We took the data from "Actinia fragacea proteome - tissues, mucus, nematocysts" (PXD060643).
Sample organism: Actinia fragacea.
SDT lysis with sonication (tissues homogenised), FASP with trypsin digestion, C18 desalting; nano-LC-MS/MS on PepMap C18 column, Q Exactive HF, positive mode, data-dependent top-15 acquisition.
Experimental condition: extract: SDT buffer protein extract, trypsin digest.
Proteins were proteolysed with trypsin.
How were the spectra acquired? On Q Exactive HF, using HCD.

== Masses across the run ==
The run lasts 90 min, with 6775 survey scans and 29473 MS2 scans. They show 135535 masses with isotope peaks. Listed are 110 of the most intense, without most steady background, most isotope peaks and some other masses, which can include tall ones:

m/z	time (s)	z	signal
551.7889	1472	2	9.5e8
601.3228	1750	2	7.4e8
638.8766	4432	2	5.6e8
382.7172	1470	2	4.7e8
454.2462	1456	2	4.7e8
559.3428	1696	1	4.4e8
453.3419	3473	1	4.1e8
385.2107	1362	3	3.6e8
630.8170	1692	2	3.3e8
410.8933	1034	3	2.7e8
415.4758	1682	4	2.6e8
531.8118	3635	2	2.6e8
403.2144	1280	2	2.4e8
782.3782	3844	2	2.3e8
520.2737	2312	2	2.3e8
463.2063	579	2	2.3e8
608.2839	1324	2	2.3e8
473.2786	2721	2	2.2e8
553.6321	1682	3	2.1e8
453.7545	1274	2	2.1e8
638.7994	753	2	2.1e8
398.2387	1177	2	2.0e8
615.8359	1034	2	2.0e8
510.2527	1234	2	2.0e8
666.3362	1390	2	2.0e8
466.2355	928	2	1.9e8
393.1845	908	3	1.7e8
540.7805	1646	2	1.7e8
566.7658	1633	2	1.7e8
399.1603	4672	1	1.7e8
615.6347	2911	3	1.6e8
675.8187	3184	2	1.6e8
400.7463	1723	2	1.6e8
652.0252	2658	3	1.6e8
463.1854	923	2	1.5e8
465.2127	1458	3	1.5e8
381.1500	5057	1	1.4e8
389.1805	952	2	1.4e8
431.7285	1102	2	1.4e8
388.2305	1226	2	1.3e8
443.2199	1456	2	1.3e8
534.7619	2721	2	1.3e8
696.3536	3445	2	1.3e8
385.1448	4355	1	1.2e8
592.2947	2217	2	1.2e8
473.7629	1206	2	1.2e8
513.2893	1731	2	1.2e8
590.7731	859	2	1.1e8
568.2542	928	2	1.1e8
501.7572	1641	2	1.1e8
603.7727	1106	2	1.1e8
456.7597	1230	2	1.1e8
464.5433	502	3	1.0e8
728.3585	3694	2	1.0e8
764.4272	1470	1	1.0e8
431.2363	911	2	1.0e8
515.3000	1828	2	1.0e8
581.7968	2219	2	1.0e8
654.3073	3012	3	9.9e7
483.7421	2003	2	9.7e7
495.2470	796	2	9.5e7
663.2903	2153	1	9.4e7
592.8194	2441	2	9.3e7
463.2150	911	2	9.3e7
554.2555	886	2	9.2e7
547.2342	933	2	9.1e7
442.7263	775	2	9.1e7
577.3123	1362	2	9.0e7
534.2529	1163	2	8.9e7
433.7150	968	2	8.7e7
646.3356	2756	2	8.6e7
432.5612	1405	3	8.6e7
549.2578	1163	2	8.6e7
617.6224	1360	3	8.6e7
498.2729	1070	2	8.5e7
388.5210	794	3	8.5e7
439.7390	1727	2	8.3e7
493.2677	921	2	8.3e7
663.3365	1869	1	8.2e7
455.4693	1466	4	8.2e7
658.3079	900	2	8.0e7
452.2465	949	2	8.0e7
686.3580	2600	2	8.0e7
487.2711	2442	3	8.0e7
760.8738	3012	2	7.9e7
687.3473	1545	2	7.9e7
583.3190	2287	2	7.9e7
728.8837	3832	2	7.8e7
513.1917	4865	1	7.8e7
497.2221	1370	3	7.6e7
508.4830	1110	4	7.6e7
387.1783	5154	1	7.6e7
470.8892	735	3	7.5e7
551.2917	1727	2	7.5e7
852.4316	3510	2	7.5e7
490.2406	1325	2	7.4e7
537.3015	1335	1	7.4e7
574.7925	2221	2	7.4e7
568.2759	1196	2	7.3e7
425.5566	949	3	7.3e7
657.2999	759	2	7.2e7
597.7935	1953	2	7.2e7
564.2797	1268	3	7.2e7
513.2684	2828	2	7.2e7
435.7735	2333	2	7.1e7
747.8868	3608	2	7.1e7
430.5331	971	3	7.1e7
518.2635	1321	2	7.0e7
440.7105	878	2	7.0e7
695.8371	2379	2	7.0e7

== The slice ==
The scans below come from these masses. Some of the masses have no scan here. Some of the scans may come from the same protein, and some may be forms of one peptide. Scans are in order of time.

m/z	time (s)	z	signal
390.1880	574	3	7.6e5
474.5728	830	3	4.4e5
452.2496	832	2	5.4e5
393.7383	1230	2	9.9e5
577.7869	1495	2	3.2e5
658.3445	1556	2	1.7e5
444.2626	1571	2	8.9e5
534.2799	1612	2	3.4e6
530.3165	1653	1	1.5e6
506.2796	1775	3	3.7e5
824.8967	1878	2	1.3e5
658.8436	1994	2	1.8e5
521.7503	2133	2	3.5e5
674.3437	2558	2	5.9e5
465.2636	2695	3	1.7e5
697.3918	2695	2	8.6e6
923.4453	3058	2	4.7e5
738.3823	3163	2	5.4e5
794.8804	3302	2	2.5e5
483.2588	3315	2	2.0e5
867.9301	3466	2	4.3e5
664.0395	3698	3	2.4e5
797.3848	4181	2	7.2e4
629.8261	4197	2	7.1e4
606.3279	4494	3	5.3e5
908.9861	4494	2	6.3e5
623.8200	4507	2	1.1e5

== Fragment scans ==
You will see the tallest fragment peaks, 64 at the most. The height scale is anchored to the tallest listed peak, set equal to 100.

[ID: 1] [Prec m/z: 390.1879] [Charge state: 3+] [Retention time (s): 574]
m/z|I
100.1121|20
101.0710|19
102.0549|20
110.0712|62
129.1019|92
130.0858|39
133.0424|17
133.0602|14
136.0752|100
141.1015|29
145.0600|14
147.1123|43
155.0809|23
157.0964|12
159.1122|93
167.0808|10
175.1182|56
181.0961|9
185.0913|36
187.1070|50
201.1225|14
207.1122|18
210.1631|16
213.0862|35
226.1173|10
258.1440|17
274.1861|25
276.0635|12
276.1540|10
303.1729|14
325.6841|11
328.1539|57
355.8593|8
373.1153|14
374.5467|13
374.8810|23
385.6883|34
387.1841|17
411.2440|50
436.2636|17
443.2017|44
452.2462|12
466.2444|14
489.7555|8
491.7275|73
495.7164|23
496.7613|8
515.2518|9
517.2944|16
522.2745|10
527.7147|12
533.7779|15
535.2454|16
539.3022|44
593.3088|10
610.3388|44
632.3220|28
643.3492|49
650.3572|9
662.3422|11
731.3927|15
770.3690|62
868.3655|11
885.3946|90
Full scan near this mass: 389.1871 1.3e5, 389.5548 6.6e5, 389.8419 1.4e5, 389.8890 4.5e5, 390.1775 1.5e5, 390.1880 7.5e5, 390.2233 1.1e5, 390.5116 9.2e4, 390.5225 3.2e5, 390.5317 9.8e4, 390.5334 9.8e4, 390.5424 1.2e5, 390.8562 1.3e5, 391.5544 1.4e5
Proposed sequence: VSPDC[Carbamidomethyl]AQHVR 99%
Source protein: Golgi apparatus protein 1-like isoform X1 (LOC116292546, A0A6P8HIS0, Actinia tenebrosa)
Annotation: [(101.0710, "immonium Q"), (110.0712, "immonium H"), (133.0424, "immonium C(cam)"), (157.0964, "SP-CO internal"), (159.1122, "a2"), (167.0808, "SP-H2O internal"), (175.1182, "y1"), (185.0913, "SP internal"), (187.1070, "b2"), (213.0862, "PD internal"), (274.1861, "y2"), (276.0635, "DC[Carbamidomethyl] internal"), (328.1539, "y8+++"), (373.1153, "PDC[Carbamidomethyl] internal"), (385.6883, "y6++"), (411.2440, "y3"), (443.2017, "y7++"), (491.7275, "y8++"), (522.2745, "y4-NH3"), (535.2454, "y9++"), (539.3022, "y4"), (593.3088, "y5-NH3"), (610.3388, "y5"), (770.3690, "y6"), (868.3655, "y7-NH3"), (885.3946, "y7")]

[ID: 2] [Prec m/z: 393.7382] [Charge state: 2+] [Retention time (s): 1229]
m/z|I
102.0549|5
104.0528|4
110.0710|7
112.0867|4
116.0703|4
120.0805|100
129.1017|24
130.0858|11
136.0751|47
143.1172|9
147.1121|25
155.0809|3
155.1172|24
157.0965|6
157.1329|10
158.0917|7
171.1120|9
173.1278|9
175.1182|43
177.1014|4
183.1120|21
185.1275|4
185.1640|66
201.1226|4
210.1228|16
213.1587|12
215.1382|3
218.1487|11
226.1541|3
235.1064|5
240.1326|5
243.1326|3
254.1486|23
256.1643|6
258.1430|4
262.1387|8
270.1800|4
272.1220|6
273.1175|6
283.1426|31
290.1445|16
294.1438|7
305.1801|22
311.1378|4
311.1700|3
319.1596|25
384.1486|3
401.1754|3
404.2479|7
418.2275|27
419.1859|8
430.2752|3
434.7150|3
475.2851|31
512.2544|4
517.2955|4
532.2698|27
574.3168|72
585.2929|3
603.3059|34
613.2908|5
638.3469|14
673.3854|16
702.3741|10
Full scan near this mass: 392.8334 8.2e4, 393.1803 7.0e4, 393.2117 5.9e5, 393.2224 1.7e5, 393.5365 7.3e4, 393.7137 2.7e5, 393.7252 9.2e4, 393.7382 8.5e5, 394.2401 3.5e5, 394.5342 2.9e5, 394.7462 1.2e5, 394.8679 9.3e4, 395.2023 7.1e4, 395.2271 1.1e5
Proposed sequence: LVGVVGDK 99%
Source protein: Proteasome subunit alpha type (LOC116300557, A0A6P8ICJ1, Actinia tenebrosa)
Annotation: [(129.1017, "y1-H2O"), (130.0858, "y1-NH3"), (147.1121, "y1"), (185.1640, "a2"), (213.1587, "b2"), (256.1643, "VGV internal"), (262.1387, "y2"), (270.1800, "b3"), (272.1220, "VGD internal"), (319.1596, "y3"), (418.2275, "y4"), (517.2955, "y5"), (574.3168, "y6"), (673.3854, "y7")]

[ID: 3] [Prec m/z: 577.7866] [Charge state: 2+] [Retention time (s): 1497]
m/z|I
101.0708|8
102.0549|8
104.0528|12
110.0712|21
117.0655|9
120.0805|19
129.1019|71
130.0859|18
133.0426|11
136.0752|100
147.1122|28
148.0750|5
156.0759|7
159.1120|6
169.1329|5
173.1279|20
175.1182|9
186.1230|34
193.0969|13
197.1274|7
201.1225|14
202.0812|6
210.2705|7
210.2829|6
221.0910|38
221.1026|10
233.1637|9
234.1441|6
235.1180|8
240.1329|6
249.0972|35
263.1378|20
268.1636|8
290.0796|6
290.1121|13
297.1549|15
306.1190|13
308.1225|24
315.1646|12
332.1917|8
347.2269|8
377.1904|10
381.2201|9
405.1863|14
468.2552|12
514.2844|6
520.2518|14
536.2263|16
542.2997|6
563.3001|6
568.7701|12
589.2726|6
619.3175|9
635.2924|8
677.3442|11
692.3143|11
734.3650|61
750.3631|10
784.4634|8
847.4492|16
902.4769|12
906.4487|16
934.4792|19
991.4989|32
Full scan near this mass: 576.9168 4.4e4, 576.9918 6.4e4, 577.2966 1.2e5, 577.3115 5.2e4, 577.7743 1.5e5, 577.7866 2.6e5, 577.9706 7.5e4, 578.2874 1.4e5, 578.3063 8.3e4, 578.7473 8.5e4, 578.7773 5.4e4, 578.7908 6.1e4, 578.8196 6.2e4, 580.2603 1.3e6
Proposed sequence: YGSLGNTDSIK 99%
Source protein: Lipoxygenase homology domain-containing protein 1-like (LOC116288379, A0A6P8HEM2, Actinia tenebrosa)
Annotation: [(129.1019, "y1-H2O"), (130.0859, "y1-NH3"), (136.0752, "immonium Y"), (147.1122, "y1"), (193.0969, "a2"), (221.0910, "b2"), (290.1121, "b3-H2O"), (308.1225, "b3"), (315.1646, "GSLG internal"), (347.2269, "y3"), (563.3001, "y5"), (677.3442, "y6"), (734.3650, "y7"), (847.4492, "y8"), (934.4792, "y9"), (991.4989, "y10")]

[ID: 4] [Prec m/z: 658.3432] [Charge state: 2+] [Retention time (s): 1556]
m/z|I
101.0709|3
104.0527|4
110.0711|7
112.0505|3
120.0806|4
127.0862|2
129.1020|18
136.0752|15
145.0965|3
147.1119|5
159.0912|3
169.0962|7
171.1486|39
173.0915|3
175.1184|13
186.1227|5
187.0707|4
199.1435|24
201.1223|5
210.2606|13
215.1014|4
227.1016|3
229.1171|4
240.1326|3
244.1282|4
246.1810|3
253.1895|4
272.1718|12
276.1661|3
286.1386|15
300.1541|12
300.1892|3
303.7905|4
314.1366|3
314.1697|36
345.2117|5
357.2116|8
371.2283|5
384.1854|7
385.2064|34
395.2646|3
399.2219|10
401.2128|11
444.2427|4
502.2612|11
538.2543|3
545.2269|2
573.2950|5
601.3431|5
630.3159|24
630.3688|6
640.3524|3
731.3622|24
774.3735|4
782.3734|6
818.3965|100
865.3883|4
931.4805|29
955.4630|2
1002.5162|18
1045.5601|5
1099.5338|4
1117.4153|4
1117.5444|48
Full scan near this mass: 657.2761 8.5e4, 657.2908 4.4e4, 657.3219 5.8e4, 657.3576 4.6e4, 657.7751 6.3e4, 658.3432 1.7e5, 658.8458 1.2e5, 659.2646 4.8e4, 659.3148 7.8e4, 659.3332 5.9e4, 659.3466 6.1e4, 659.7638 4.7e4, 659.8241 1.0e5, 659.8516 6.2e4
Proposed sequence: VVDAISTGATPER 99%
Source protein: Uncharacterized protein LOC116288302 (LOC116288302, A0A6P8HED8, Actinia tenebrosa)
Annotation: [(145.0965, "AT-CO internal"), (171.1486, "a2"), (173.0915, "AT internal"), (175.1184, "y1"), (187.0707, "DA internal"), (199.1435, "b2"), (201.1223, "IS internal"), (215.1014, "VD internal"), (227.1016, "PE internal"), (286.1386, "VDA internal"), (300.1541, "DAI internal"), (314.1697, "b3"), (357.2116, "a4"), (384.1854, "y3-NH3"), (385.2064, "b4"), (399.2219, "VDAI internal"), (401.2128, "y3"), (502.2612, "y4"), (573.2950, "y5"), (630.3159, "y6"), (731.3622, "y7"), (818.3965, "y8"), (931.4805, "y9"), (1002.5162, "y10"), (1099.5338, "y11-H2O"), (1117.5444, "y11")]

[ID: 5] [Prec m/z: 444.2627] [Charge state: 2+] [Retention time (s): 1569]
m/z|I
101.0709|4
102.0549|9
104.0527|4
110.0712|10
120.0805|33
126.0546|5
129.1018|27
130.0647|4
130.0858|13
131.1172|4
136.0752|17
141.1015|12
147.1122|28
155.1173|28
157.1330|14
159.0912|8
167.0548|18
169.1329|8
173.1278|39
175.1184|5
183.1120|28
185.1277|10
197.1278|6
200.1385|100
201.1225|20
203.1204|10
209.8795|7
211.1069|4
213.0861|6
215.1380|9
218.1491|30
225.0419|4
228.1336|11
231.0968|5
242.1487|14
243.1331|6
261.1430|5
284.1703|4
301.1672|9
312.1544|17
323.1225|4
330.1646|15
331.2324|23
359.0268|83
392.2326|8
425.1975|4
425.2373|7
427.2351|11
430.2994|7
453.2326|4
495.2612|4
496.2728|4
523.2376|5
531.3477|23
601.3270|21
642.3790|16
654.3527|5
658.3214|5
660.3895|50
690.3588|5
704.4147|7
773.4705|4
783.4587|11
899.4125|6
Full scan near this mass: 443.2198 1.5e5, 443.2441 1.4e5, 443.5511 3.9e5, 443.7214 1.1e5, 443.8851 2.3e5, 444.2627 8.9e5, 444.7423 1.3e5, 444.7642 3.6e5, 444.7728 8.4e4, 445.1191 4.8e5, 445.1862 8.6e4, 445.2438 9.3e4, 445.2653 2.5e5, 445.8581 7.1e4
Proposed sequence: NIETVIAK 99%
Source protein: Alpha-adducin-like (LOC116291292, A0A6P8HNR1, Actinia tenebrosa)
Annotation: [(102.0549, "immonium E"), (129.1018, "y1-H2O"), (130.0858, "y1-NH3"), (147.1122, "y1"), (200.1385, "a2"), (201.1225, "y2-NH3"), (211.1069, "b2-NH3"), (218.1491, "y2"), (228.1336, "b2"), (312.1544, "ETV-H2O internal"), (330.1646, "ETV internal"), (331.2324, "y3"), (430.2994, "y4"), (531.3477, "y5"), (642.3790, "y6-H2O"), (660.3895, "y6"), (773.4705, "y7")]

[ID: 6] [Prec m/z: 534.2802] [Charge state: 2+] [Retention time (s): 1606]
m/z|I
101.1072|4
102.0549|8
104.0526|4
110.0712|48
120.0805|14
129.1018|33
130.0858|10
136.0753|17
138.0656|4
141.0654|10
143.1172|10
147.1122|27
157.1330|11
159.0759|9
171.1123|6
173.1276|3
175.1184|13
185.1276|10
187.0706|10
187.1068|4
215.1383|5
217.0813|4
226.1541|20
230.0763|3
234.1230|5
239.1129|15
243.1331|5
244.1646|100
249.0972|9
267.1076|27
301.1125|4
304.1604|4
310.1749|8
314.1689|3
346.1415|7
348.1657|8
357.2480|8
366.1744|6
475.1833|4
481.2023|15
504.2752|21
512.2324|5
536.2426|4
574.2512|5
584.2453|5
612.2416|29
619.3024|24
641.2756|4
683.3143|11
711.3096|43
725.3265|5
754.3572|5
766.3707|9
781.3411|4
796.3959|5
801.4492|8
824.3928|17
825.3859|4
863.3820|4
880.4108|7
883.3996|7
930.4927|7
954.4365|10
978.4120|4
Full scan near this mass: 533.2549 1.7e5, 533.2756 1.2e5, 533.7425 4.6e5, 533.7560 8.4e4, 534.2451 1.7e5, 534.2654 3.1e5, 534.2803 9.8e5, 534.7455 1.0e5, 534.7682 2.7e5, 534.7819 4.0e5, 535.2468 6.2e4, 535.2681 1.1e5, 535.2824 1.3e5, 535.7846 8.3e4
Proposed sequence: HEVDMVLPK 99%
Source protein: Metalloendopeptidase (LOC116308604, A0A6P8JEU5, Actinia tenebrosa)
Annotation: [(101.1072, "immonium K"), (102.0549, "immonium E"), (104.0526, "immonium M"), (110.0712, "immonium H"), (129.1018, "y1-H2O"), (130.0858, "y1-NH3"), (147.1122, "y1"), (226.1541, "y2-H2O"), (239.1129, "a2"), (244.1646, "y2"), (249.0972, "b2-H2O"), (267.1076, "b2"), (346.1415, "VDM internal"), (348.1657, "b3-H2O"), (357.2480, "y3"), (366.1744, "b3"), (475.1833, "EVDM internal"), (481.2023, "b4"), (584.2453, "a5"), (612.2416, "b5"), (683.3143, "a6"), (711.3096, "b6"), (796.3959, "a7"), (801.4492, "y7"), (824.3928, "b7"), (930.4927, "y8")]

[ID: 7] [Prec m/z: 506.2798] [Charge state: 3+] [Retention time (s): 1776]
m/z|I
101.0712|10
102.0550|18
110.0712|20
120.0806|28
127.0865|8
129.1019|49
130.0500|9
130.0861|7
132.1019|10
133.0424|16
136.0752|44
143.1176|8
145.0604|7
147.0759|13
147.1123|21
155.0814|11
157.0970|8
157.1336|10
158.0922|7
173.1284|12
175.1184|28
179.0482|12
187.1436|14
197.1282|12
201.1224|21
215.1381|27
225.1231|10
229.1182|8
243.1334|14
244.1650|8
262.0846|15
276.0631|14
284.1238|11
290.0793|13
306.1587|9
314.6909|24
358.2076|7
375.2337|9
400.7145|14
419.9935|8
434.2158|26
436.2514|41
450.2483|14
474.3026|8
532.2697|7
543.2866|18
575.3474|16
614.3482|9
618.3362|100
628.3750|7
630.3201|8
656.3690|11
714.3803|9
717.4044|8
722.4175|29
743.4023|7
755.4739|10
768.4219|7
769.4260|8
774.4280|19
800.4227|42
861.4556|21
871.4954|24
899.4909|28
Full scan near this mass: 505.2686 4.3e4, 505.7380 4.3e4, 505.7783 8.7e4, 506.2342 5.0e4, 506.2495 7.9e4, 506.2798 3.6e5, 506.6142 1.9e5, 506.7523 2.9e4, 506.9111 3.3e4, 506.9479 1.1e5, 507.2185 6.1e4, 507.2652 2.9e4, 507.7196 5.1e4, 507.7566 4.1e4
Proposed sequence: KREEISGVLAQMR 99%
Source protein: 60S ribosomal protein L36 (LOC116291596, A0A6P8HDY7, Actinia tenebrosa)
Annotation: [(101.0712, "immonium Q"), (102.0550, "immonium E"), (158.0922, "y1-NH3"), (175.1184, "y1"), (306.1587, "y2"), (400.7145, "b7++"), (434.2158, "y3"), (450.2483, "b8++"), (543.2866, "b4"), (618.3362, "y5"), (628.3750, "a5"), (656.3690, "b5"), (717.4044, "y6"), (743.4023, "b6"), (774.4280, "y7"), (800.4227, "b7"), (861.4556, "y8"), (871.4954, "a8"), (899.4909, "b8")]

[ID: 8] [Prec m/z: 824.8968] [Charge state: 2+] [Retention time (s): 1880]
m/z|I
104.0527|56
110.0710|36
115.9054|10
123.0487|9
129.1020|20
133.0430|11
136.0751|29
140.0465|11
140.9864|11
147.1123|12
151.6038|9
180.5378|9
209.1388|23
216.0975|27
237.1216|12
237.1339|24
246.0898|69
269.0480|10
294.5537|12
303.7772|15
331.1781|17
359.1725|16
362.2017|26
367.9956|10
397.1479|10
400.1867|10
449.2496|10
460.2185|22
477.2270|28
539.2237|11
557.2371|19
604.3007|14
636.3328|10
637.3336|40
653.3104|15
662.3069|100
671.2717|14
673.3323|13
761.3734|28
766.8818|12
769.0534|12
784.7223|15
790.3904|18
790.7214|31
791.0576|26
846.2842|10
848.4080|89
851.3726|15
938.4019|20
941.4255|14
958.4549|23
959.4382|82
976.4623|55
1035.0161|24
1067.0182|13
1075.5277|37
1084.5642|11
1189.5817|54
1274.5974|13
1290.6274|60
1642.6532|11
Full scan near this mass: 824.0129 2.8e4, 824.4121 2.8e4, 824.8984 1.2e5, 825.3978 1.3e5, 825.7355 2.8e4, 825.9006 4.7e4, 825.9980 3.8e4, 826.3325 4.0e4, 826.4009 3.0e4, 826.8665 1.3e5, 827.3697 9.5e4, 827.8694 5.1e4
Proposed sequence: GGMITNVQSVGQDSQK 99%
Source protein: Uncharacterized protein LOC116306403 (LOC116306403, A0A6P8IXZ3, Actinia tenebrosa)
Annotation: [(104.0527, "immonium M"), (129.1020, "y1-H2O"), (147.1123, "y1"), (216.0975, "TN internal"), (246.0898, "b3"), (331.1781, "a4"), (359.1725, "b4"), (362.2017, "y3"), (460.2185, "b5"), (477.2270, "y4"), (557.2371, "b6-NH3"), (662.3069, "y6"), (673.3323, "b7"), (761.3734, "y7"), (848.4080, "y8"), (958.4549, "y9-H2O"), (959.4382, "y9-NH3"), (976.4623, "y9"), (1075.5277, "y10"), (1189.5817, "y11"), (1290.6274, "y12")]

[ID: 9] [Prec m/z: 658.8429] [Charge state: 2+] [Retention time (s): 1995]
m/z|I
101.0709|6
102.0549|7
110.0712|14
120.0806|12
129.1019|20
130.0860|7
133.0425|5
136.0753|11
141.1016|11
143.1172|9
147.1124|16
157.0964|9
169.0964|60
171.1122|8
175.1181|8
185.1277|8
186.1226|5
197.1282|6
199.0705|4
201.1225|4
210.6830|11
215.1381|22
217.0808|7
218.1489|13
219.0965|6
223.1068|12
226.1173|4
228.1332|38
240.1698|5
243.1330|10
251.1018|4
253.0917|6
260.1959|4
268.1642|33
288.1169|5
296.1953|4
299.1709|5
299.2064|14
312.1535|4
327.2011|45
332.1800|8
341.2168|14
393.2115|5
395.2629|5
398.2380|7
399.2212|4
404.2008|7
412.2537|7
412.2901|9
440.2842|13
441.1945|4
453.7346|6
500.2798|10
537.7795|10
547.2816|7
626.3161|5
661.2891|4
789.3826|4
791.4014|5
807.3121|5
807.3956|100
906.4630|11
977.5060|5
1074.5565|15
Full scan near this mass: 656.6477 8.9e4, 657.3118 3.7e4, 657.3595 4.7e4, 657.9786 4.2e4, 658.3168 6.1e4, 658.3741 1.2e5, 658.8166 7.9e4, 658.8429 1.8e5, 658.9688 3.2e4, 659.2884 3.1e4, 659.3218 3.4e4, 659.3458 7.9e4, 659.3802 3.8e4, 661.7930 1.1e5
Proposed sequence: EIPAVPYGQSQK 99%
Source protein: Uncharacterized protein LOC116288302 (LOC116288302, A0A6P8HED8, Actinia tenebrosa)
Annotation: [(101.0709, "immonium Q"), (102.0549, "a1"), (129.1019, "y1-H2O"), (130.0860, "y1-NH3"), (136.0753, "immonium Y"), (147.1124, "y1"), (215.1381, "a2"), (243.1330, "b2"), (268.1642, "PAV internal"), (393.2115, "b4-H2O"), (404.2008, "y7++"), (453.7346, "y8++"), (537.7795, "y10++"), (547.2816, "y5"), (661.2891, "PYGQSQ internal"), (789.3826, "y7-H2O"), (807.3956, "y7"), (906.4630, "y8"), (977.5060, "y9"), (1074.5565, "y10")]

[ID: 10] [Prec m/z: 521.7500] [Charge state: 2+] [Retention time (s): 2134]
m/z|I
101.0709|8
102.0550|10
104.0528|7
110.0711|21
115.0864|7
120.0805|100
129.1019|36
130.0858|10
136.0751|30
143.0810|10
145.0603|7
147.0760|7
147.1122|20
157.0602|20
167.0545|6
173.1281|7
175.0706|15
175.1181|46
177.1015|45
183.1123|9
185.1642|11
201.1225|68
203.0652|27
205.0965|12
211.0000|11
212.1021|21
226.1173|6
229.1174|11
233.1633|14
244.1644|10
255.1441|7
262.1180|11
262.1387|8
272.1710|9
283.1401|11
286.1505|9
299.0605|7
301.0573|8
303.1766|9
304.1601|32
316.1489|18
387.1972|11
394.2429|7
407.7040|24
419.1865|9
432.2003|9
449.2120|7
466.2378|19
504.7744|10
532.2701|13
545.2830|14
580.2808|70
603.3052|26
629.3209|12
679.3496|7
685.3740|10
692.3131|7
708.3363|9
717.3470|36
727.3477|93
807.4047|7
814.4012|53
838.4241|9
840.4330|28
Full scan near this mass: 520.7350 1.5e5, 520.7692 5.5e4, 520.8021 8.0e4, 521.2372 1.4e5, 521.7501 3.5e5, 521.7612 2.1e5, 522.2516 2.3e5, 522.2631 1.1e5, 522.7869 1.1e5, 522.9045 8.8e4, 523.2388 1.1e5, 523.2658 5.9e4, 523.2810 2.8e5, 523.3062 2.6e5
Proposed sequence: SDLFNYQR 99%
Source protein: Uncharacterized protein LOC116294908 (LOC116294908, A0A6P8I0Q2, Actinia tenebrosa)
Annotation: [(101.0709, "immonium Q"), (120.0805, "immonium F"), (136.0751, "immonium Y"), (175.0706, "a2"), (175.1181, "y1"), (203.0652, "b2"), (286.1505, "y2-NH3"), (303.1766, "y2"), (316.1489, "b3"), (449.2120, "y3-NH3"), (466.2378, "y3"), (580.2808, "y4"), (727.3477, "y5"), (840.4330, "y6")]

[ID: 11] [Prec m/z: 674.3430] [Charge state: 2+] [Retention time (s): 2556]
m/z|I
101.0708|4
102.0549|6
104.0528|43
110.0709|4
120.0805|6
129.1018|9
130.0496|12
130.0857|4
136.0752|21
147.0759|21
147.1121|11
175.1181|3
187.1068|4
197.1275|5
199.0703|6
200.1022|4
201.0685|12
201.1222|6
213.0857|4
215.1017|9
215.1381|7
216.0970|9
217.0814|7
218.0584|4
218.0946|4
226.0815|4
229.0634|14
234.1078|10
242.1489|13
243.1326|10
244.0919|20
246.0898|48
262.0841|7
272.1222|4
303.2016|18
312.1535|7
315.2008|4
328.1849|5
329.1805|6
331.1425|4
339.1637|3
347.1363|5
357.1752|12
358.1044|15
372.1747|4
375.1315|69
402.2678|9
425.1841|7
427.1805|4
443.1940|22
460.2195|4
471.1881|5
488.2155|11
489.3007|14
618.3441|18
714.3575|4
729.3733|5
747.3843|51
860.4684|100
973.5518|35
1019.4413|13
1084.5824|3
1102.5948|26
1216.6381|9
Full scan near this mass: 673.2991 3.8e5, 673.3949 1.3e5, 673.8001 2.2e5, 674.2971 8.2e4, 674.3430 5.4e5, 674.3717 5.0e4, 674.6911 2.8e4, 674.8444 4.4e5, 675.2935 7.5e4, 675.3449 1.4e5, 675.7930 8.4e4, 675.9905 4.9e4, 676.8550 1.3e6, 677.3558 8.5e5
Proposed sequence: MNEIIEESVGVK 99%
Source protein: Alpha-adducin-like (LOC116291292, A0A6P8HNR1, Actinia tenebrosa)
Annotation: [(102.0549, "immonium E"), (104.0528, "immonium M"), (129.1018, "y1-H2O"), (130.0857, "y1-NH3"), (147.1121, "y1"), (187.1068, "SV internal"), (199.0703, "ES-H2O internal"), (215.1381, "EI-CO internal"), (216.0970, "NE-CO internal"), (217.0814, "ES internal"), (218.0946, "a2"), (226.0815, "NE-H2O internal"), (229.0634, "b2-NH3"), (243.1326, "EI internal"), (244.0919, "NE internal"), (246.0898, "b2"), (303.2016, "y3"), (339.1637, "NEI-H2O internal"), (347.1363, "a3"), (357.1752, "NEI internal"), (358.1044, "b3-NH3"), (372.1747, "IEE internal"), (375.1315, "b3"), (402.2678, "y4"), (460.2195, "a4"), (471.1881, "b4-NH3"), (488.2155, "b4"), (489.3007, "y5"), (618.3441, "y6"), (729.3733, "y7-H2O"), (747.3843, "y7"), (860.4684, "y8"), (973.5518, "y9"), (1084.5824, "y10-H2O"), (1102.5948, "y10"), (1216.6381, "y11")]

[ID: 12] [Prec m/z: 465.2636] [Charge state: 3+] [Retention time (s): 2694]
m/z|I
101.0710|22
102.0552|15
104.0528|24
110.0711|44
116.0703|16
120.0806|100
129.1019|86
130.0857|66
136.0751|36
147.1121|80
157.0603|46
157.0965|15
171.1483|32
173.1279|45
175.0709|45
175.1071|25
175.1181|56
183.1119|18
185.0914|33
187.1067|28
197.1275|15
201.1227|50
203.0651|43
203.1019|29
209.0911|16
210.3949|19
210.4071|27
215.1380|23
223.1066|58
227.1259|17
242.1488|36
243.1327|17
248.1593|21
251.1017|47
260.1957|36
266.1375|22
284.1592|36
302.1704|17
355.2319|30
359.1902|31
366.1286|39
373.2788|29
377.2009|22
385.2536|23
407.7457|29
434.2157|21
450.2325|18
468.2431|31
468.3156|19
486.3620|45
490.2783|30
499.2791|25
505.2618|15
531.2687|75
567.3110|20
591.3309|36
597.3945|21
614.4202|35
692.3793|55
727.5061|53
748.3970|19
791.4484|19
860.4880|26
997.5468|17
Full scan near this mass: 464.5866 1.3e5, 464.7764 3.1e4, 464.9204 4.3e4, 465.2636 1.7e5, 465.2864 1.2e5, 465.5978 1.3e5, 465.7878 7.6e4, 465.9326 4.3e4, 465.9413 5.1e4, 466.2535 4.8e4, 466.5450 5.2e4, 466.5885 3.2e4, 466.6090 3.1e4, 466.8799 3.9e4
Proposed sequence: TTVTTVVTTIETK 99%
Source protein: Alpha-adducin-like (LOC116291292, A0A6P8HNR1, Actinia tenebrosa)
Annotation: [(102.0552, "immonium E"), (116.0703, "y2-NH3++"), (129.1019, "y1-H2O"), (130.0857, "y1-NH3"), (147.1121, "y1"), (175.1071, "a2"), (185.0914, "b2-H2O"), (203.1019, "b2"), (248.1593, "y2"), (284.1592, "b3-H2O"), (302.1704, "b3"), (359.1902, "y3-H2O"), (377.2009, "y3"), (591.3309, "y5"), (692.3793, "y6"), (791.4484, "y7")]

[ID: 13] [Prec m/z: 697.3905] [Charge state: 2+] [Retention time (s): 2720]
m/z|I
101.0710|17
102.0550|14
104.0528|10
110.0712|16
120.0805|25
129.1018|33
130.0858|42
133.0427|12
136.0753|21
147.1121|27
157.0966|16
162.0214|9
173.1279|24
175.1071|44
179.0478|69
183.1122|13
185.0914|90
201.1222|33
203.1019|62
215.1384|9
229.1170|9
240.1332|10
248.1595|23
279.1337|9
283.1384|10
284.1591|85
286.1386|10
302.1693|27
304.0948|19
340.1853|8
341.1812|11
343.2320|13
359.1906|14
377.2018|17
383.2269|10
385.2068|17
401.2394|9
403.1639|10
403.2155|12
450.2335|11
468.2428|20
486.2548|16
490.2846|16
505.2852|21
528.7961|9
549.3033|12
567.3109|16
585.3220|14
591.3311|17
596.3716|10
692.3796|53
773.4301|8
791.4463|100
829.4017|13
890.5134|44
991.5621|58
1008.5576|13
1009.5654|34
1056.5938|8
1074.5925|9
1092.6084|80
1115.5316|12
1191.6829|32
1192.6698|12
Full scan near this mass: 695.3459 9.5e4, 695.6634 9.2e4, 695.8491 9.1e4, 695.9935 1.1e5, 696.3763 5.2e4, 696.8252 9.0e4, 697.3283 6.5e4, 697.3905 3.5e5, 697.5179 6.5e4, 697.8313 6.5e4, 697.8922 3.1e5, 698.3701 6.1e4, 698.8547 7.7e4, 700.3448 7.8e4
Same neutral mass as scan 12, at another charge and at about the same time. Recurring here: that scan's b2, b3, y1, y2, y3, y5, y6 and y7.
Proposed sequence: TTVTTVVTTIETK 99%
Source protein: Alpha-adducin-like (LOC116291292, A0A6P8HNR1, Actinia tenebrosa)
Annotation: [(102.0550, "immonium E"), (129.1018, "y1-H2O"), (130.0858, "y1-NH3"), (147.1121, "y1"), (173.1279, "TV-CO internal"), (175.1071, "a2"), (183.1122, "TV-H2O internal"), (185.0914, "b2-H2O"), (201.1222, "TV internal"), (203.1019, "b2"), (215.1384, "TI internal"), (248.1595, "y2"), (284.1591, "b3-H2O"), (302.1693, "b3"), (359.1906, "y3-H2O"), (377.2018, "y3"), (385.2068, "b4-H2O"), (401.2394, "VTTV internal"), (403.2155, "b4"), (486.2548, "b5-H2O"), (490.2846, "y4"), (585.3220, "b6-H2O"), (591.3311, "y5"), (692.3796, "y6"), (773.4301, "y7-H2O"), (791.4463, "y7"), (890.5134, "y8"), (991.5621, "y9"), (1074.5925, "y10-H2O"), (1092.6084, "y10"), (1191.6829, "y11")]

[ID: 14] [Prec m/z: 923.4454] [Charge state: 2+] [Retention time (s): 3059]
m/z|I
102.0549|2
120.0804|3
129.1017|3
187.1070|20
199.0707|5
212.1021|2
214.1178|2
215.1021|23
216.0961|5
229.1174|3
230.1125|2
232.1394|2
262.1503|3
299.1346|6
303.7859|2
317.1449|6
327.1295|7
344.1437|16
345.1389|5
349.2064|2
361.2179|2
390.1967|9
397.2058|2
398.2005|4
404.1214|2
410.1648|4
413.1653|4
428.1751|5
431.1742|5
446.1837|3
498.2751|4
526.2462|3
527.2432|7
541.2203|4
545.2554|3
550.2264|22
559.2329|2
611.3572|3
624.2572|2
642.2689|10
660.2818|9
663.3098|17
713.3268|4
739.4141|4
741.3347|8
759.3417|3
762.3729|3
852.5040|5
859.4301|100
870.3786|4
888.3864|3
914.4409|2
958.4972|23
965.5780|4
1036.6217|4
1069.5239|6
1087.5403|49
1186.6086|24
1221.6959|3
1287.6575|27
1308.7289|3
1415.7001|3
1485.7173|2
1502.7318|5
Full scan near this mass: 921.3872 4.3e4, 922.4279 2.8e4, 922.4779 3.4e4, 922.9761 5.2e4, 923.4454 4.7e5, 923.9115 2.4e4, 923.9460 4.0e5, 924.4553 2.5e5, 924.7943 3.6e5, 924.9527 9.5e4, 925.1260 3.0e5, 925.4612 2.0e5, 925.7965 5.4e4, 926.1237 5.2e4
Proposed sequence: DVESQTVEVPVIC[Carbamidomethyl]GGEK 99%
Source protein: Multifunctional fusion protein (LOC116293545, A0A6P8HW32, Actinia tenebrosa)
Annotation: [(102.0549, "immonium E"), (129.1017, "y1-H2O"), (187.1070, "a2"), (212.1021, "QT-H2O internal"), (215.1021, "b2"), (216.0961, "SQ internal"), (229.1174, "VE internal"), (230.1125, "QT internal"), (299.1346, "SQT-H2O internal"), (317.1449, "SQT internal"), (327.1295, "ESQ-H2O internal"), (344.1437, "b3"), (345.1389, "ESQ internal"), (390.1967, "y4"), (404.1214, "C[Carbamidomethyl]GGE internal"), (413.1653, "b4-H2O"), (431.1742, "b4"), (446.1837, "ESQT internal"), (541.2203, "b5-H2O"), (550.2264, "y5"), (559.2329, "b5"), (642.2689, "b6-H2O"), (660.2818, "b6"), (663.3098, "y6"), (741.3347, "b7-H2O"), (759.3417, "b7"), (762.3729, "y7"), (859.4301, "y8"), (870.3786, "b8-H2O"), (888.3864, "b8"), (914.4409, "parent-H2O++"), (958.4972, "y9"), (1069.5239, "y10-H2O"), (1087.5403, "y10"), (1186.6086, "y11"), (1287.6575, "y12"), (1485.7173, "y14-NH3"), (1502.7318, "y14")]

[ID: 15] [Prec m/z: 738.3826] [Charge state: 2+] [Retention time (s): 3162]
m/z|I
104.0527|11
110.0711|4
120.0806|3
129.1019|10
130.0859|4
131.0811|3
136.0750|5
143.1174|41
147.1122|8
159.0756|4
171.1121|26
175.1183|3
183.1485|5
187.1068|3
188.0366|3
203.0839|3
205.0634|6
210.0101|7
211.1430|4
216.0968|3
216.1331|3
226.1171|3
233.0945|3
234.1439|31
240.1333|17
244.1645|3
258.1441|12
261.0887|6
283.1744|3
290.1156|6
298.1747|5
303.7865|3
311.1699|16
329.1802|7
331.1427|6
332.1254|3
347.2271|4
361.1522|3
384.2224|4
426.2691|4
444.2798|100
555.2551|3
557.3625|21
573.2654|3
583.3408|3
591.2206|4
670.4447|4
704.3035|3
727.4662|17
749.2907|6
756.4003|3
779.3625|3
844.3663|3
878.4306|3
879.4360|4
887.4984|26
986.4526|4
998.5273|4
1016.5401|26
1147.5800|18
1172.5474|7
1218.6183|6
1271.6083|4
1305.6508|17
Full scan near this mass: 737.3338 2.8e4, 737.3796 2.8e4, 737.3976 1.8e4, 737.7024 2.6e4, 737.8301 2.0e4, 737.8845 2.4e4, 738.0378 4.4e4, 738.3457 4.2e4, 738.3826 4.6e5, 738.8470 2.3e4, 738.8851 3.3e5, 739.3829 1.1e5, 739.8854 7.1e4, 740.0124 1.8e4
Proposed sequence: AVSAMEC[Carbamidomethyl]GLLPISK 99%
Source protein: Alpha-adducin-like (LOC116291292, A0A6P8HNR1, Actinia tenebrosa)
Annotation: [(104.0527, "immonium M"), (129.1019, "y1-H2O"), (130.0859, "y1-NH3"), (131.0811, "SA-CO internal"), (143.1174, "a2"), (147.1122, "y1"), (159.0756, "SA internal"), (171.1121, "b2"), (183.1485, "LP-CO internal"), (187.1068, "VS internal"), (203.0839, "AM internal"), (211.1430, "LP internal"), (216.1331, "y2-H2O"), (233.0945, "ME-CO internal"), (234.1439, "y2"), (240.1333, "b3-H2O"), (258.1441, "b3"), (261.0887, "ME internal"), (290.1156, "SAM internal"), (298.1747, "PIS internal"), (311.1699, "b4-H2O"), (329.1802, "b4"), (331.1427, "C[Carbamidomethyl]GL internal"), (332.1254, "AME internal"), (347.2271, "y3"), (426.2691, "y4-H2O"), (444.2798, "y4"), (557.3625, "y5"), (670.4447, "y6"), (727.4662, "y7"), (749.2907, "b7"), (887.4984, "y8"), (998.5273, "y9-H2O"), (1016.5401, "y9"), (1147.5800, "y10"), (1218.6183, "y11"), (1305.6508, "y12")]

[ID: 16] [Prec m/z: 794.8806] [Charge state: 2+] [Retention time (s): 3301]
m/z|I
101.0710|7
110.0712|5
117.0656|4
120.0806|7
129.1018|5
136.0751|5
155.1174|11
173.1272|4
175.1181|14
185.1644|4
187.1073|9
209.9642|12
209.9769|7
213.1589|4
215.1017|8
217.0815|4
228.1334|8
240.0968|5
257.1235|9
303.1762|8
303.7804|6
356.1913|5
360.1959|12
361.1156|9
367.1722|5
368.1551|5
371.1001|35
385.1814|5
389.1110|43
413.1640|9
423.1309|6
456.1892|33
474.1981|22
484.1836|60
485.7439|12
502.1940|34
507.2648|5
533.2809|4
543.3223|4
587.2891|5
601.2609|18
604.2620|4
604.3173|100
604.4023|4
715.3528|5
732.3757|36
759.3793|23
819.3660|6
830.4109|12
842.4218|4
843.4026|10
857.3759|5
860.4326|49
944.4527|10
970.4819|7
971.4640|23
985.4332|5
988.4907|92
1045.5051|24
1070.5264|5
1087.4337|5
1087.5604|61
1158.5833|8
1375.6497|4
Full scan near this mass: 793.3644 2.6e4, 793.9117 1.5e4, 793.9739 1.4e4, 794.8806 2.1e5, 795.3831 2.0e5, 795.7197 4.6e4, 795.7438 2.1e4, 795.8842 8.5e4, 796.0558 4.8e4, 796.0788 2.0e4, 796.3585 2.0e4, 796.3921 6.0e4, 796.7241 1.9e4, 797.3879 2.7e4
Proposed sequence: C[Pyro-carbamidomethyl]TGSIVQQQPFGGAR 70%; alternatively anything else 30%
Source protein: Multifunctional fusion protein (LOC116293545, A0A6P8HW32, Actinia tenebrosa), if the peptide is right
Annotation: [(101.0710, "immonium Q"), (120.0806, "immonium F"), (175.1181, "y1"), (185.1644, "IV-CO internal"), (213.1589, "IV internal"), (228.1334, "VQ internal"), (257.1235, "QQ internal"), (303.1762, "y3"), (356.1913, "VQQ internal"), (360.1959, "y4"), (361.1156, "a4"), (371.1001, "b4-H2O"), (385.1814, "QQQ internal"), (389.1110, "b4"), (474.1981, "a5"), (484.1836, "b5-H2O"), (502.1940, "b5"), (507.2648, "y5"), (587.2891, "y6-NH3"), (601.2609, "b6"), (604.3173, "y6"), (715.3528, "y7-NH3"), (732.3757, "y7"), (843.4026, "y8-NH3"), (857.3759, "b8"), (860.4326, "y8"), (971.4640, "y9-NH3"), (985.4332, "b9"), (988.4907, "y9"), (1070.5264, "y10-NH3"), (1087.5604, "y10")]

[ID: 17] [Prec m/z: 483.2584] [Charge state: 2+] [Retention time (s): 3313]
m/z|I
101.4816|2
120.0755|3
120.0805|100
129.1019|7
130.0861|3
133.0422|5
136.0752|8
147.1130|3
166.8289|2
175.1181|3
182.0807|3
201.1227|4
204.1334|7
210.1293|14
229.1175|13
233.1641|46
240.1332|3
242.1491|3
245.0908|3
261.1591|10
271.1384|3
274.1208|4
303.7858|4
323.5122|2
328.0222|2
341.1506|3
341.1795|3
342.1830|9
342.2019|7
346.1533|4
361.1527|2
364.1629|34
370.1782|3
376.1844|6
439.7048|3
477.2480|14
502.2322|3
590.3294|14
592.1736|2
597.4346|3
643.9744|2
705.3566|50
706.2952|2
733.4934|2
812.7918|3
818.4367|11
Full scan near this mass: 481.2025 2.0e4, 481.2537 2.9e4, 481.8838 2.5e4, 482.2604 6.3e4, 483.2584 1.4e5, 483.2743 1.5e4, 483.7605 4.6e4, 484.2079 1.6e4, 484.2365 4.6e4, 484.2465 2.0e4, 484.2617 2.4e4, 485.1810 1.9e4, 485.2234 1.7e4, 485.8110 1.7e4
Proposed sequence: FLDLLC[Carbamidomethyl]GK 99%
Source protein: Multifunctional fusion protein (LOC116293545, A0A6P8HW32, Actinia tenebrosa)
Annotation: [(120.0805, "immonium F"), (129.1019, "y1-H2O"), (130.0861, "y1-NH3"), (133.0422, "immonium C(cam)"), (147.1130, "y1"), (201.1227, "LD-CO internal"), (204.1334, "y2"), (229.1175, "LD internal"), (233.1641, "a2"), (261.1591, "b2"), (274.1208, "LC[Carbamidomethyl] internal"), (342.2019, "LDL internal"), (346.1533, "y3-H2O"), (364.1629, "y3"), (376.1844, "b3"), (477.2480, "y4"), (502.2322, "DLLC[Carbamidomethyl] internal"), (590.3294, "y5"), (705.3566, "y6"), (818.4367, "y7")]

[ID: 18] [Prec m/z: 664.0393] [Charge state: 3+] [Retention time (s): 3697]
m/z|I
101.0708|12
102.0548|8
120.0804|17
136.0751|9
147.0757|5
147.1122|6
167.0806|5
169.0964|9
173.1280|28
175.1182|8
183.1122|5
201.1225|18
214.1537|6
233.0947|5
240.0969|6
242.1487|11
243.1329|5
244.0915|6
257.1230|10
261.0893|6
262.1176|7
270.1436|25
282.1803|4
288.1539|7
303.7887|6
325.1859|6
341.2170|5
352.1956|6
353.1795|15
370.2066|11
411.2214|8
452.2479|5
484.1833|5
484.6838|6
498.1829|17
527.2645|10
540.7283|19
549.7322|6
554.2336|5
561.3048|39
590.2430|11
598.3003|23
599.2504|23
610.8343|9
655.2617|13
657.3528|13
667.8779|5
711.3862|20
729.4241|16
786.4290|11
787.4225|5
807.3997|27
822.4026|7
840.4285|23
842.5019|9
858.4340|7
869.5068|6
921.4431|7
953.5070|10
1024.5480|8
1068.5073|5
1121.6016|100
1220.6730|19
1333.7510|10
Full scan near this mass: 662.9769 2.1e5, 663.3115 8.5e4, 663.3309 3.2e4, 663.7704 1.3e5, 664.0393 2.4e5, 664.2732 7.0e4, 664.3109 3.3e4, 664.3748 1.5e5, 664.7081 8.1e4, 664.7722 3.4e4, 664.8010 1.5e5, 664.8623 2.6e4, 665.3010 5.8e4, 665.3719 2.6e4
Proposed sequence: ISSIQQIVPALELANTHR 99%
Source protein: 60 kDa heat shock protein, mitochondrial-like (LOC116296731, A0A6P8HZE9, Actinia tenebrosa)
Annotation: [(101.0708, "immonium Q"), (102.0548, "immonium E"), (169.0964, "PA internal"), (173.1280, "a2"), (175.1182, "y1"), (183.1122, "b2-H2O"), (201.1225, "b2"), (214.1537, "IQ-CO internal"), (242.1487, "IQ internal"), (243.1329, "LE internal"), (257.1230, "QQ internal"), (270.1436, "b3-H2O"), (282.1803, "PAL internal"), (288.1539, "b3"), (341.2170, "QIV internal"), (370.2066, "IQQ internal"), (411.2214, "PALE internal"), (527.2645, "y4"), (561.3048, "y10++"), (598.3003, "y5"), (610.8343, "y11++"), (657.3528, "b6"), (711.3862, "y6"), (786.4290, "y14-H2O++"), (840.4285, "y7"), (869.5068, "b8"), (953.5070, "y8"), (1024.5480, "y9"), (1121.6016, "y10"), (1220.6730, "y11"), (1333.7510, "y12")]

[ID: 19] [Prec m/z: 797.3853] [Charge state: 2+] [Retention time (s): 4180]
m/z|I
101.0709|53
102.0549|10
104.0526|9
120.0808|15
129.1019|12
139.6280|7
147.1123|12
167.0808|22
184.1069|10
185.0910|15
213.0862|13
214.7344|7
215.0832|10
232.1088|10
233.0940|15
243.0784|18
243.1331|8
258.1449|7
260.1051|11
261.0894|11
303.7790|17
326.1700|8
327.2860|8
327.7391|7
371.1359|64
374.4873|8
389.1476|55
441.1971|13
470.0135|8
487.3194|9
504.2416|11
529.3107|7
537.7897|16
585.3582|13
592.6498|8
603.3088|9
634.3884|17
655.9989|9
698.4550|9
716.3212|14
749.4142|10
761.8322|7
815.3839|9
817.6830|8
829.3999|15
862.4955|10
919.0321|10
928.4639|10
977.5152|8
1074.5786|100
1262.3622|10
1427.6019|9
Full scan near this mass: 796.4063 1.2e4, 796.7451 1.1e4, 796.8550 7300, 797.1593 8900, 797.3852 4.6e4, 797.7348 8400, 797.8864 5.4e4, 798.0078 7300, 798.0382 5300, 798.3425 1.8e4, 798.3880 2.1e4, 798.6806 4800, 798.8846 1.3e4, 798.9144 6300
Proposed sequence: EMQMPDIDFQLVK 99%
Source protein: Golgi apparatus protein 1-like isoform X1 (LOC116292546, A0A6P8HIS0, Actinia tenebrosa)
Annotation: [(101.0709, "immonium Q"), (102.0549, "a1"), (104.0526, "immonium M"), (120.0808, "immonium F"), (129.1019, "y1-H2O"), (147.1123, "y1"), (185.0910, "PD-CO internal"), (213.0862, "PD internal"), (232.1088, "MQ-CO internal"), (233.0940, "a2"), (243.0784, "b2-H2O"), (260.1051, "MQ internal"), (261.0894, "b2"), (326.1700, "PDI internal"), (371.1359, "b3-H2O"), (389.1476, "b3"), (441.1971, "PDID internal"), (487.3194, "y4"), (504.2416, "IDFQ internal"), (537.7897, "y9++"), (603.3088, "y10++"), (634.3884, "y5"), (716.3212, "PDIDFQ internal"), (749.4142, "y6"), (862.4955, "y7"), (977.5152, "y8"), (1074.5786, "y9")]

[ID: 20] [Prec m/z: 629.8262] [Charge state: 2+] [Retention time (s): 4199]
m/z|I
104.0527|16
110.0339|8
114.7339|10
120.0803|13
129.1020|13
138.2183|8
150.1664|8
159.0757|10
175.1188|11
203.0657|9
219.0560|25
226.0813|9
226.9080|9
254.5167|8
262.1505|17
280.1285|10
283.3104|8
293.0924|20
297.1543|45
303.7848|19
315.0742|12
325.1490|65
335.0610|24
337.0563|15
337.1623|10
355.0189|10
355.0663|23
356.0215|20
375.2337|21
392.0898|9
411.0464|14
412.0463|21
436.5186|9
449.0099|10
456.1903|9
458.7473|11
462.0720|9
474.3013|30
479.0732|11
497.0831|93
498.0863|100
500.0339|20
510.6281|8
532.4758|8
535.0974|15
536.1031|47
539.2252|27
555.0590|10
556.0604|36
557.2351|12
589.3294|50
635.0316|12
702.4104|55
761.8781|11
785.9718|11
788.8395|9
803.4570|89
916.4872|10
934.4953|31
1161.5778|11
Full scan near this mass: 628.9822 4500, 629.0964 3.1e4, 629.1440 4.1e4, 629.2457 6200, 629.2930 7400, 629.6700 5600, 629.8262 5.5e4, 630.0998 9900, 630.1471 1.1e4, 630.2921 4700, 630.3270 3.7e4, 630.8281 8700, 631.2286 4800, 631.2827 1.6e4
Proposed sequence: [Gln->pyro-Glu]-QNVMTIDVLSR 99%
Source protein: Uncharacterized protein LOC116286868 (LOC116286868, A0A6P8H988, Actinia tenebrosa)
Annotation: [(104.0527, "immonium M"), (175.1188, "y1"), (226.0813, "b2"), (262.1505, "y2"), (297.1543, "a3"), (325.1490, "b3"), (375.2337, "y3"), (456.1903, "b4"), (458.7473, "y8-H2O++"), (474.3013, "y4"), (539.2252, "b5-H2O"), (557.2351, "b5"), (589.3294, "y5"), (702.4104, "y6"), (803.4570, "y7"), (916.4872, "y8-H2O"), (934.4953, "y8")]

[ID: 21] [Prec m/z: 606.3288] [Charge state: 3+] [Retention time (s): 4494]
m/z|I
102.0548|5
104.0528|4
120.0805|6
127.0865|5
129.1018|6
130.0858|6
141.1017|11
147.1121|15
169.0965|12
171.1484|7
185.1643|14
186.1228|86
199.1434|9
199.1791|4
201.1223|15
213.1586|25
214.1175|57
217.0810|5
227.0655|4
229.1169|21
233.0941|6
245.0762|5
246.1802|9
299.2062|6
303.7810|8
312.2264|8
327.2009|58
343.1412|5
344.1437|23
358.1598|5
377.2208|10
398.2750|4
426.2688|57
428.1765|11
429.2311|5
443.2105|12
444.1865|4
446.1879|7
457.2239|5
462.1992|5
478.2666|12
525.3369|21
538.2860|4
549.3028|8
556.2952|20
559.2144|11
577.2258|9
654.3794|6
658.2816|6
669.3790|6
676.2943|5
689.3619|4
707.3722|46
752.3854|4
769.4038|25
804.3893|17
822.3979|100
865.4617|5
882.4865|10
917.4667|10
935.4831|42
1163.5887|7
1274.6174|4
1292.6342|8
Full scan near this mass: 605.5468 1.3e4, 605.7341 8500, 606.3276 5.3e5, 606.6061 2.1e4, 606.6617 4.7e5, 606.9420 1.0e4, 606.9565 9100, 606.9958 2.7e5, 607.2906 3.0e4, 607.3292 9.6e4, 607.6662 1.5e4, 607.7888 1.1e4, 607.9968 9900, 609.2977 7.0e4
Proposed sequence: NVLVVEDIIDTGATMVK 99%
Source protein: Hypoxanthine phosphoribosyltransferase (LOC116301733, A0A6P8IJT1, Actinia tenebrosa)
Annotation: [(102.0548, "immonium E"), (104.0528, "immonium M"), (129.1018, "y1-H2O"), (130.0858, "y1-NH3"), (147.1121, "y1"), (171.1484, "VV-CO internal"), (185.1643, "VL-CO internal"), (186.1228, "a2"), (199.1434, "VV internal"), (201.1223, "VE-CO internal"), (213.1586, "VL internal"), (214.1175, "b2"), (217.0810, "DT internal"), (227.0655, "ED-H2O internal"), (229.1169, "VE internal"), (233.0941, "TM internal"), (245.0762, "ED internal"), (246.1802, "y2"), (299.2062, "a3"), (312.2264, "VLV internal"), (327.2009, "b3"), (344.1437, "VED internal"), (358.1598, "EDI internal"), (377.2208, "y3"), (398.2750, "a4"), (426.2688, "b4"), (443.2105, "VVED internal"), (457.2239, "VEDI internal"), (478.2666, "y4"), (525.3369, "b5"), (549.3028, "y5"), (654.3794, "b6"), (689.3619, "y7-H2O"), (707.3722, "y7"), (752.3854, "b7-NH3"), (769.4038, "b7"), (804.3893, "y8-H2O"), (822.3979, "y8"), (865.4617, "b8-NH3"), (882.4865, "b8"), (917.4667, "y9-H2O"), (935.4831, "y9"), (1163.5887, "y11"), (1274.6174, "y12-H2O"), (1292.6342, "y12")]

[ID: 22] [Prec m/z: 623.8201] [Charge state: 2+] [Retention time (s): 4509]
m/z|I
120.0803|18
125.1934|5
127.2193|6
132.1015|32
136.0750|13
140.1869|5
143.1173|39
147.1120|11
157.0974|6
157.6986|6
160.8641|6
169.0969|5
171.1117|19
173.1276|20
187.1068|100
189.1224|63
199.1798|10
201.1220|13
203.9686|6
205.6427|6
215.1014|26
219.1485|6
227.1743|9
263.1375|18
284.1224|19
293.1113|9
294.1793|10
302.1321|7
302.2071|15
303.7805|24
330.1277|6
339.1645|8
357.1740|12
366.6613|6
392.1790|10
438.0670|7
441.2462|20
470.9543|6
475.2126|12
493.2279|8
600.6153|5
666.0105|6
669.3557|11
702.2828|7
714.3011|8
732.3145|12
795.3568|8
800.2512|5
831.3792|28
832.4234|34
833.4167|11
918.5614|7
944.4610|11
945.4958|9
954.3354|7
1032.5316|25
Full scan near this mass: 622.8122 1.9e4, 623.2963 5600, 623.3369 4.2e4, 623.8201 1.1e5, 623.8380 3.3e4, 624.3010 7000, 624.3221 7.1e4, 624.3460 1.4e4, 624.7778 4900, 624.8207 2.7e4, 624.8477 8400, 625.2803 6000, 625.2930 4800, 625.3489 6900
Proposed sequence: DVSIYEVFFK 99%
Source protein: Uncharacterized protein LOC116297793 (LOC116297793, A0A6P8IB26, Actinia tenebrosa)
Annotation: [(120.0803, "immonium F"), (136.0750, "immonium Y"), (147.1120, "y1"), (187.1068, "a2"), (215.1014, "b2"), (284.1224, "b3-H2O"), (294.1793, "y2"), (302.1321, "b3"), (392.1790, "YEV internal"), (441.2462, "y3"), (493.2279, "SIYE internal"), (669.3557, "y5"), (832.4234, "y6"), (945.4958, "y7"), (1032.5316, "y8")]

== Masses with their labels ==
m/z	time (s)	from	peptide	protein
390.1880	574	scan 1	VSPDC[Carbamidomethyl]AQHVR	Golgi apparatus protein 1-like isoform X1 (A0A6P8HIS0)
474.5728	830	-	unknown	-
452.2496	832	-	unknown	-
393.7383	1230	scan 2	LVGVVGDK	Proteasome subunit alpha type (A0A6P8ICJ1)
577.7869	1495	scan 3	YGSLGNTDSIK	Lipoxygenase homology domain-containing protein 1-like (A0A6P8HEM2)
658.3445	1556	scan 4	VVDAISTGATPER	Uncharacterized protein LOC116288302 (A0A6P8HED8)
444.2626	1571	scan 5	NIETVIAK	Alpha-adducin-like (A0A6P8HNR1)
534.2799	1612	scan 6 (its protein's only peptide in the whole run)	HEVDMVLPK	Metalloendopeptidase (A0A6P8JEU5) (rests on one peptide)
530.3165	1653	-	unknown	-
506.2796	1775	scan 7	KREEISGVLAQMR	60S ribosomal protein L36 (A0A6P8HDY7)
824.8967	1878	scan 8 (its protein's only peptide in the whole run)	GGMITNVQSVGQDSQK	Uncharacterized protein LOC116306403 (A0A6P8IXZ3) (rests on one peptide)
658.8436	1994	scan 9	EIPAVPYGQSQK	Uncharacterized protein LOC116288302 (A0A6P8HED8)
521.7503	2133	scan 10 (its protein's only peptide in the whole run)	SDLFNYQR	Uncharacterized protein LOC116294908 (A0A6P8I0Q2) (rests on one peptide)
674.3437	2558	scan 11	MNEIIEESVGVK	Alpha-adducin-like (A0A6P8HNR1)
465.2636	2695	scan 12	TTVTTVVTTIETK	Alpha-adducin-like (A0A6P8HNR1)
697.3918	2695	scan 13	TTVTTVVTTIETK	Alpha-adducin-like (A0A6P8HNR1)
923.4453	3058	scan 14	DVESQTVEVPVIC[Carbamidomethyl]GGEK	Multifunctional fusion protein (A0A6P8HW32)
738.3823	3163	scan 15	AVSAMEC[Carbamidomethyl]GLLPISK	Alpha-adducin-like (A0A6P8HNR1)
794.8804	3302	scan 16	C[Pyro-carbamidomethyl]TGSIVQQQPFGGAR (uncertain)	Multifunctional fusion protein (A0A6P8HW32), if the peptide is right
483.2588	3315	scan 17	FLDLLC[Carbamidomethyl]GK	Multifunctional fusion protein (A0A6P8HW32)
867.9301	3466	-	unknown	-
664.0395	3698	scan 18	ISSIQQIVPALELANTHR	60 kDa heat shock protein, mitochondrial-like (A0A6P8HZE9)
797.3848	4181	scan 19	EMQMPDIDFQLVK	Golgi apparatus protein 1-like isoform X1 (A0A6P8HIS0)
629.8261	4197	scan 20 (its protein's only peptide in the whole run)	[Gln->pyro-Glu]-QNVMTIDVLSR	Uncharacterized protein LOC116286868 (A0A6P8H988) (rests on one peptide)
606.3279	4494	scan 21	NVLVVEDIIDTGATMVK	Hypoxanthine phosphoribosyltransferase (A0A6P8IJT1)
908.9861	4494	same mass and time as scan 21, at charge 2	NVLVVEDIIDTGATMVK	Hypoxanthine phosphoribosyltransferase (A0A6P8IJT1)
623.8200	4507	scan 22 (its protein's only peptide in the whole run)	DVSIYEVFFK	Uncharacterized protein LOC116297793 (A0A6P8IB26) (rests on one peptide)

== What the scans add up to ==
- Scans 1 and 19: 2 peptides of Golgi apparatus protein 1-like isoform X1 (LOC116292546, A0A6P8HIS0, Actinia tenebrosa). These scans cover residues 586-595 and 844-856 of its 1141 residues.
- Scans 4 and 9: 2 peptides of Uncharacterized protein LOC116288302 (LOC116288302, A0A6P8HED8, Actinia tenebrosa). These scans cover residues 793-805 and 816-827 of its 1199 residues.
- Scans 5, 11, 12, 13 and 15: 4 peptides of Alpha-adducin-like (LOC116291292, A0A6P8HNR1, Actinia tenebrosa). These scans cover residues 232-245, 452-459, 473-484 and 509-521 of its 592 residues.
- Scans 14 and 17: 2 peptides of Multifunctional fusion protein (LOC116293545, A0A6P8HW32, Actinia tenebrosa). These scans cover residues 46-62 and 121-128 of its 554 residues. Scan 16 may belong here too.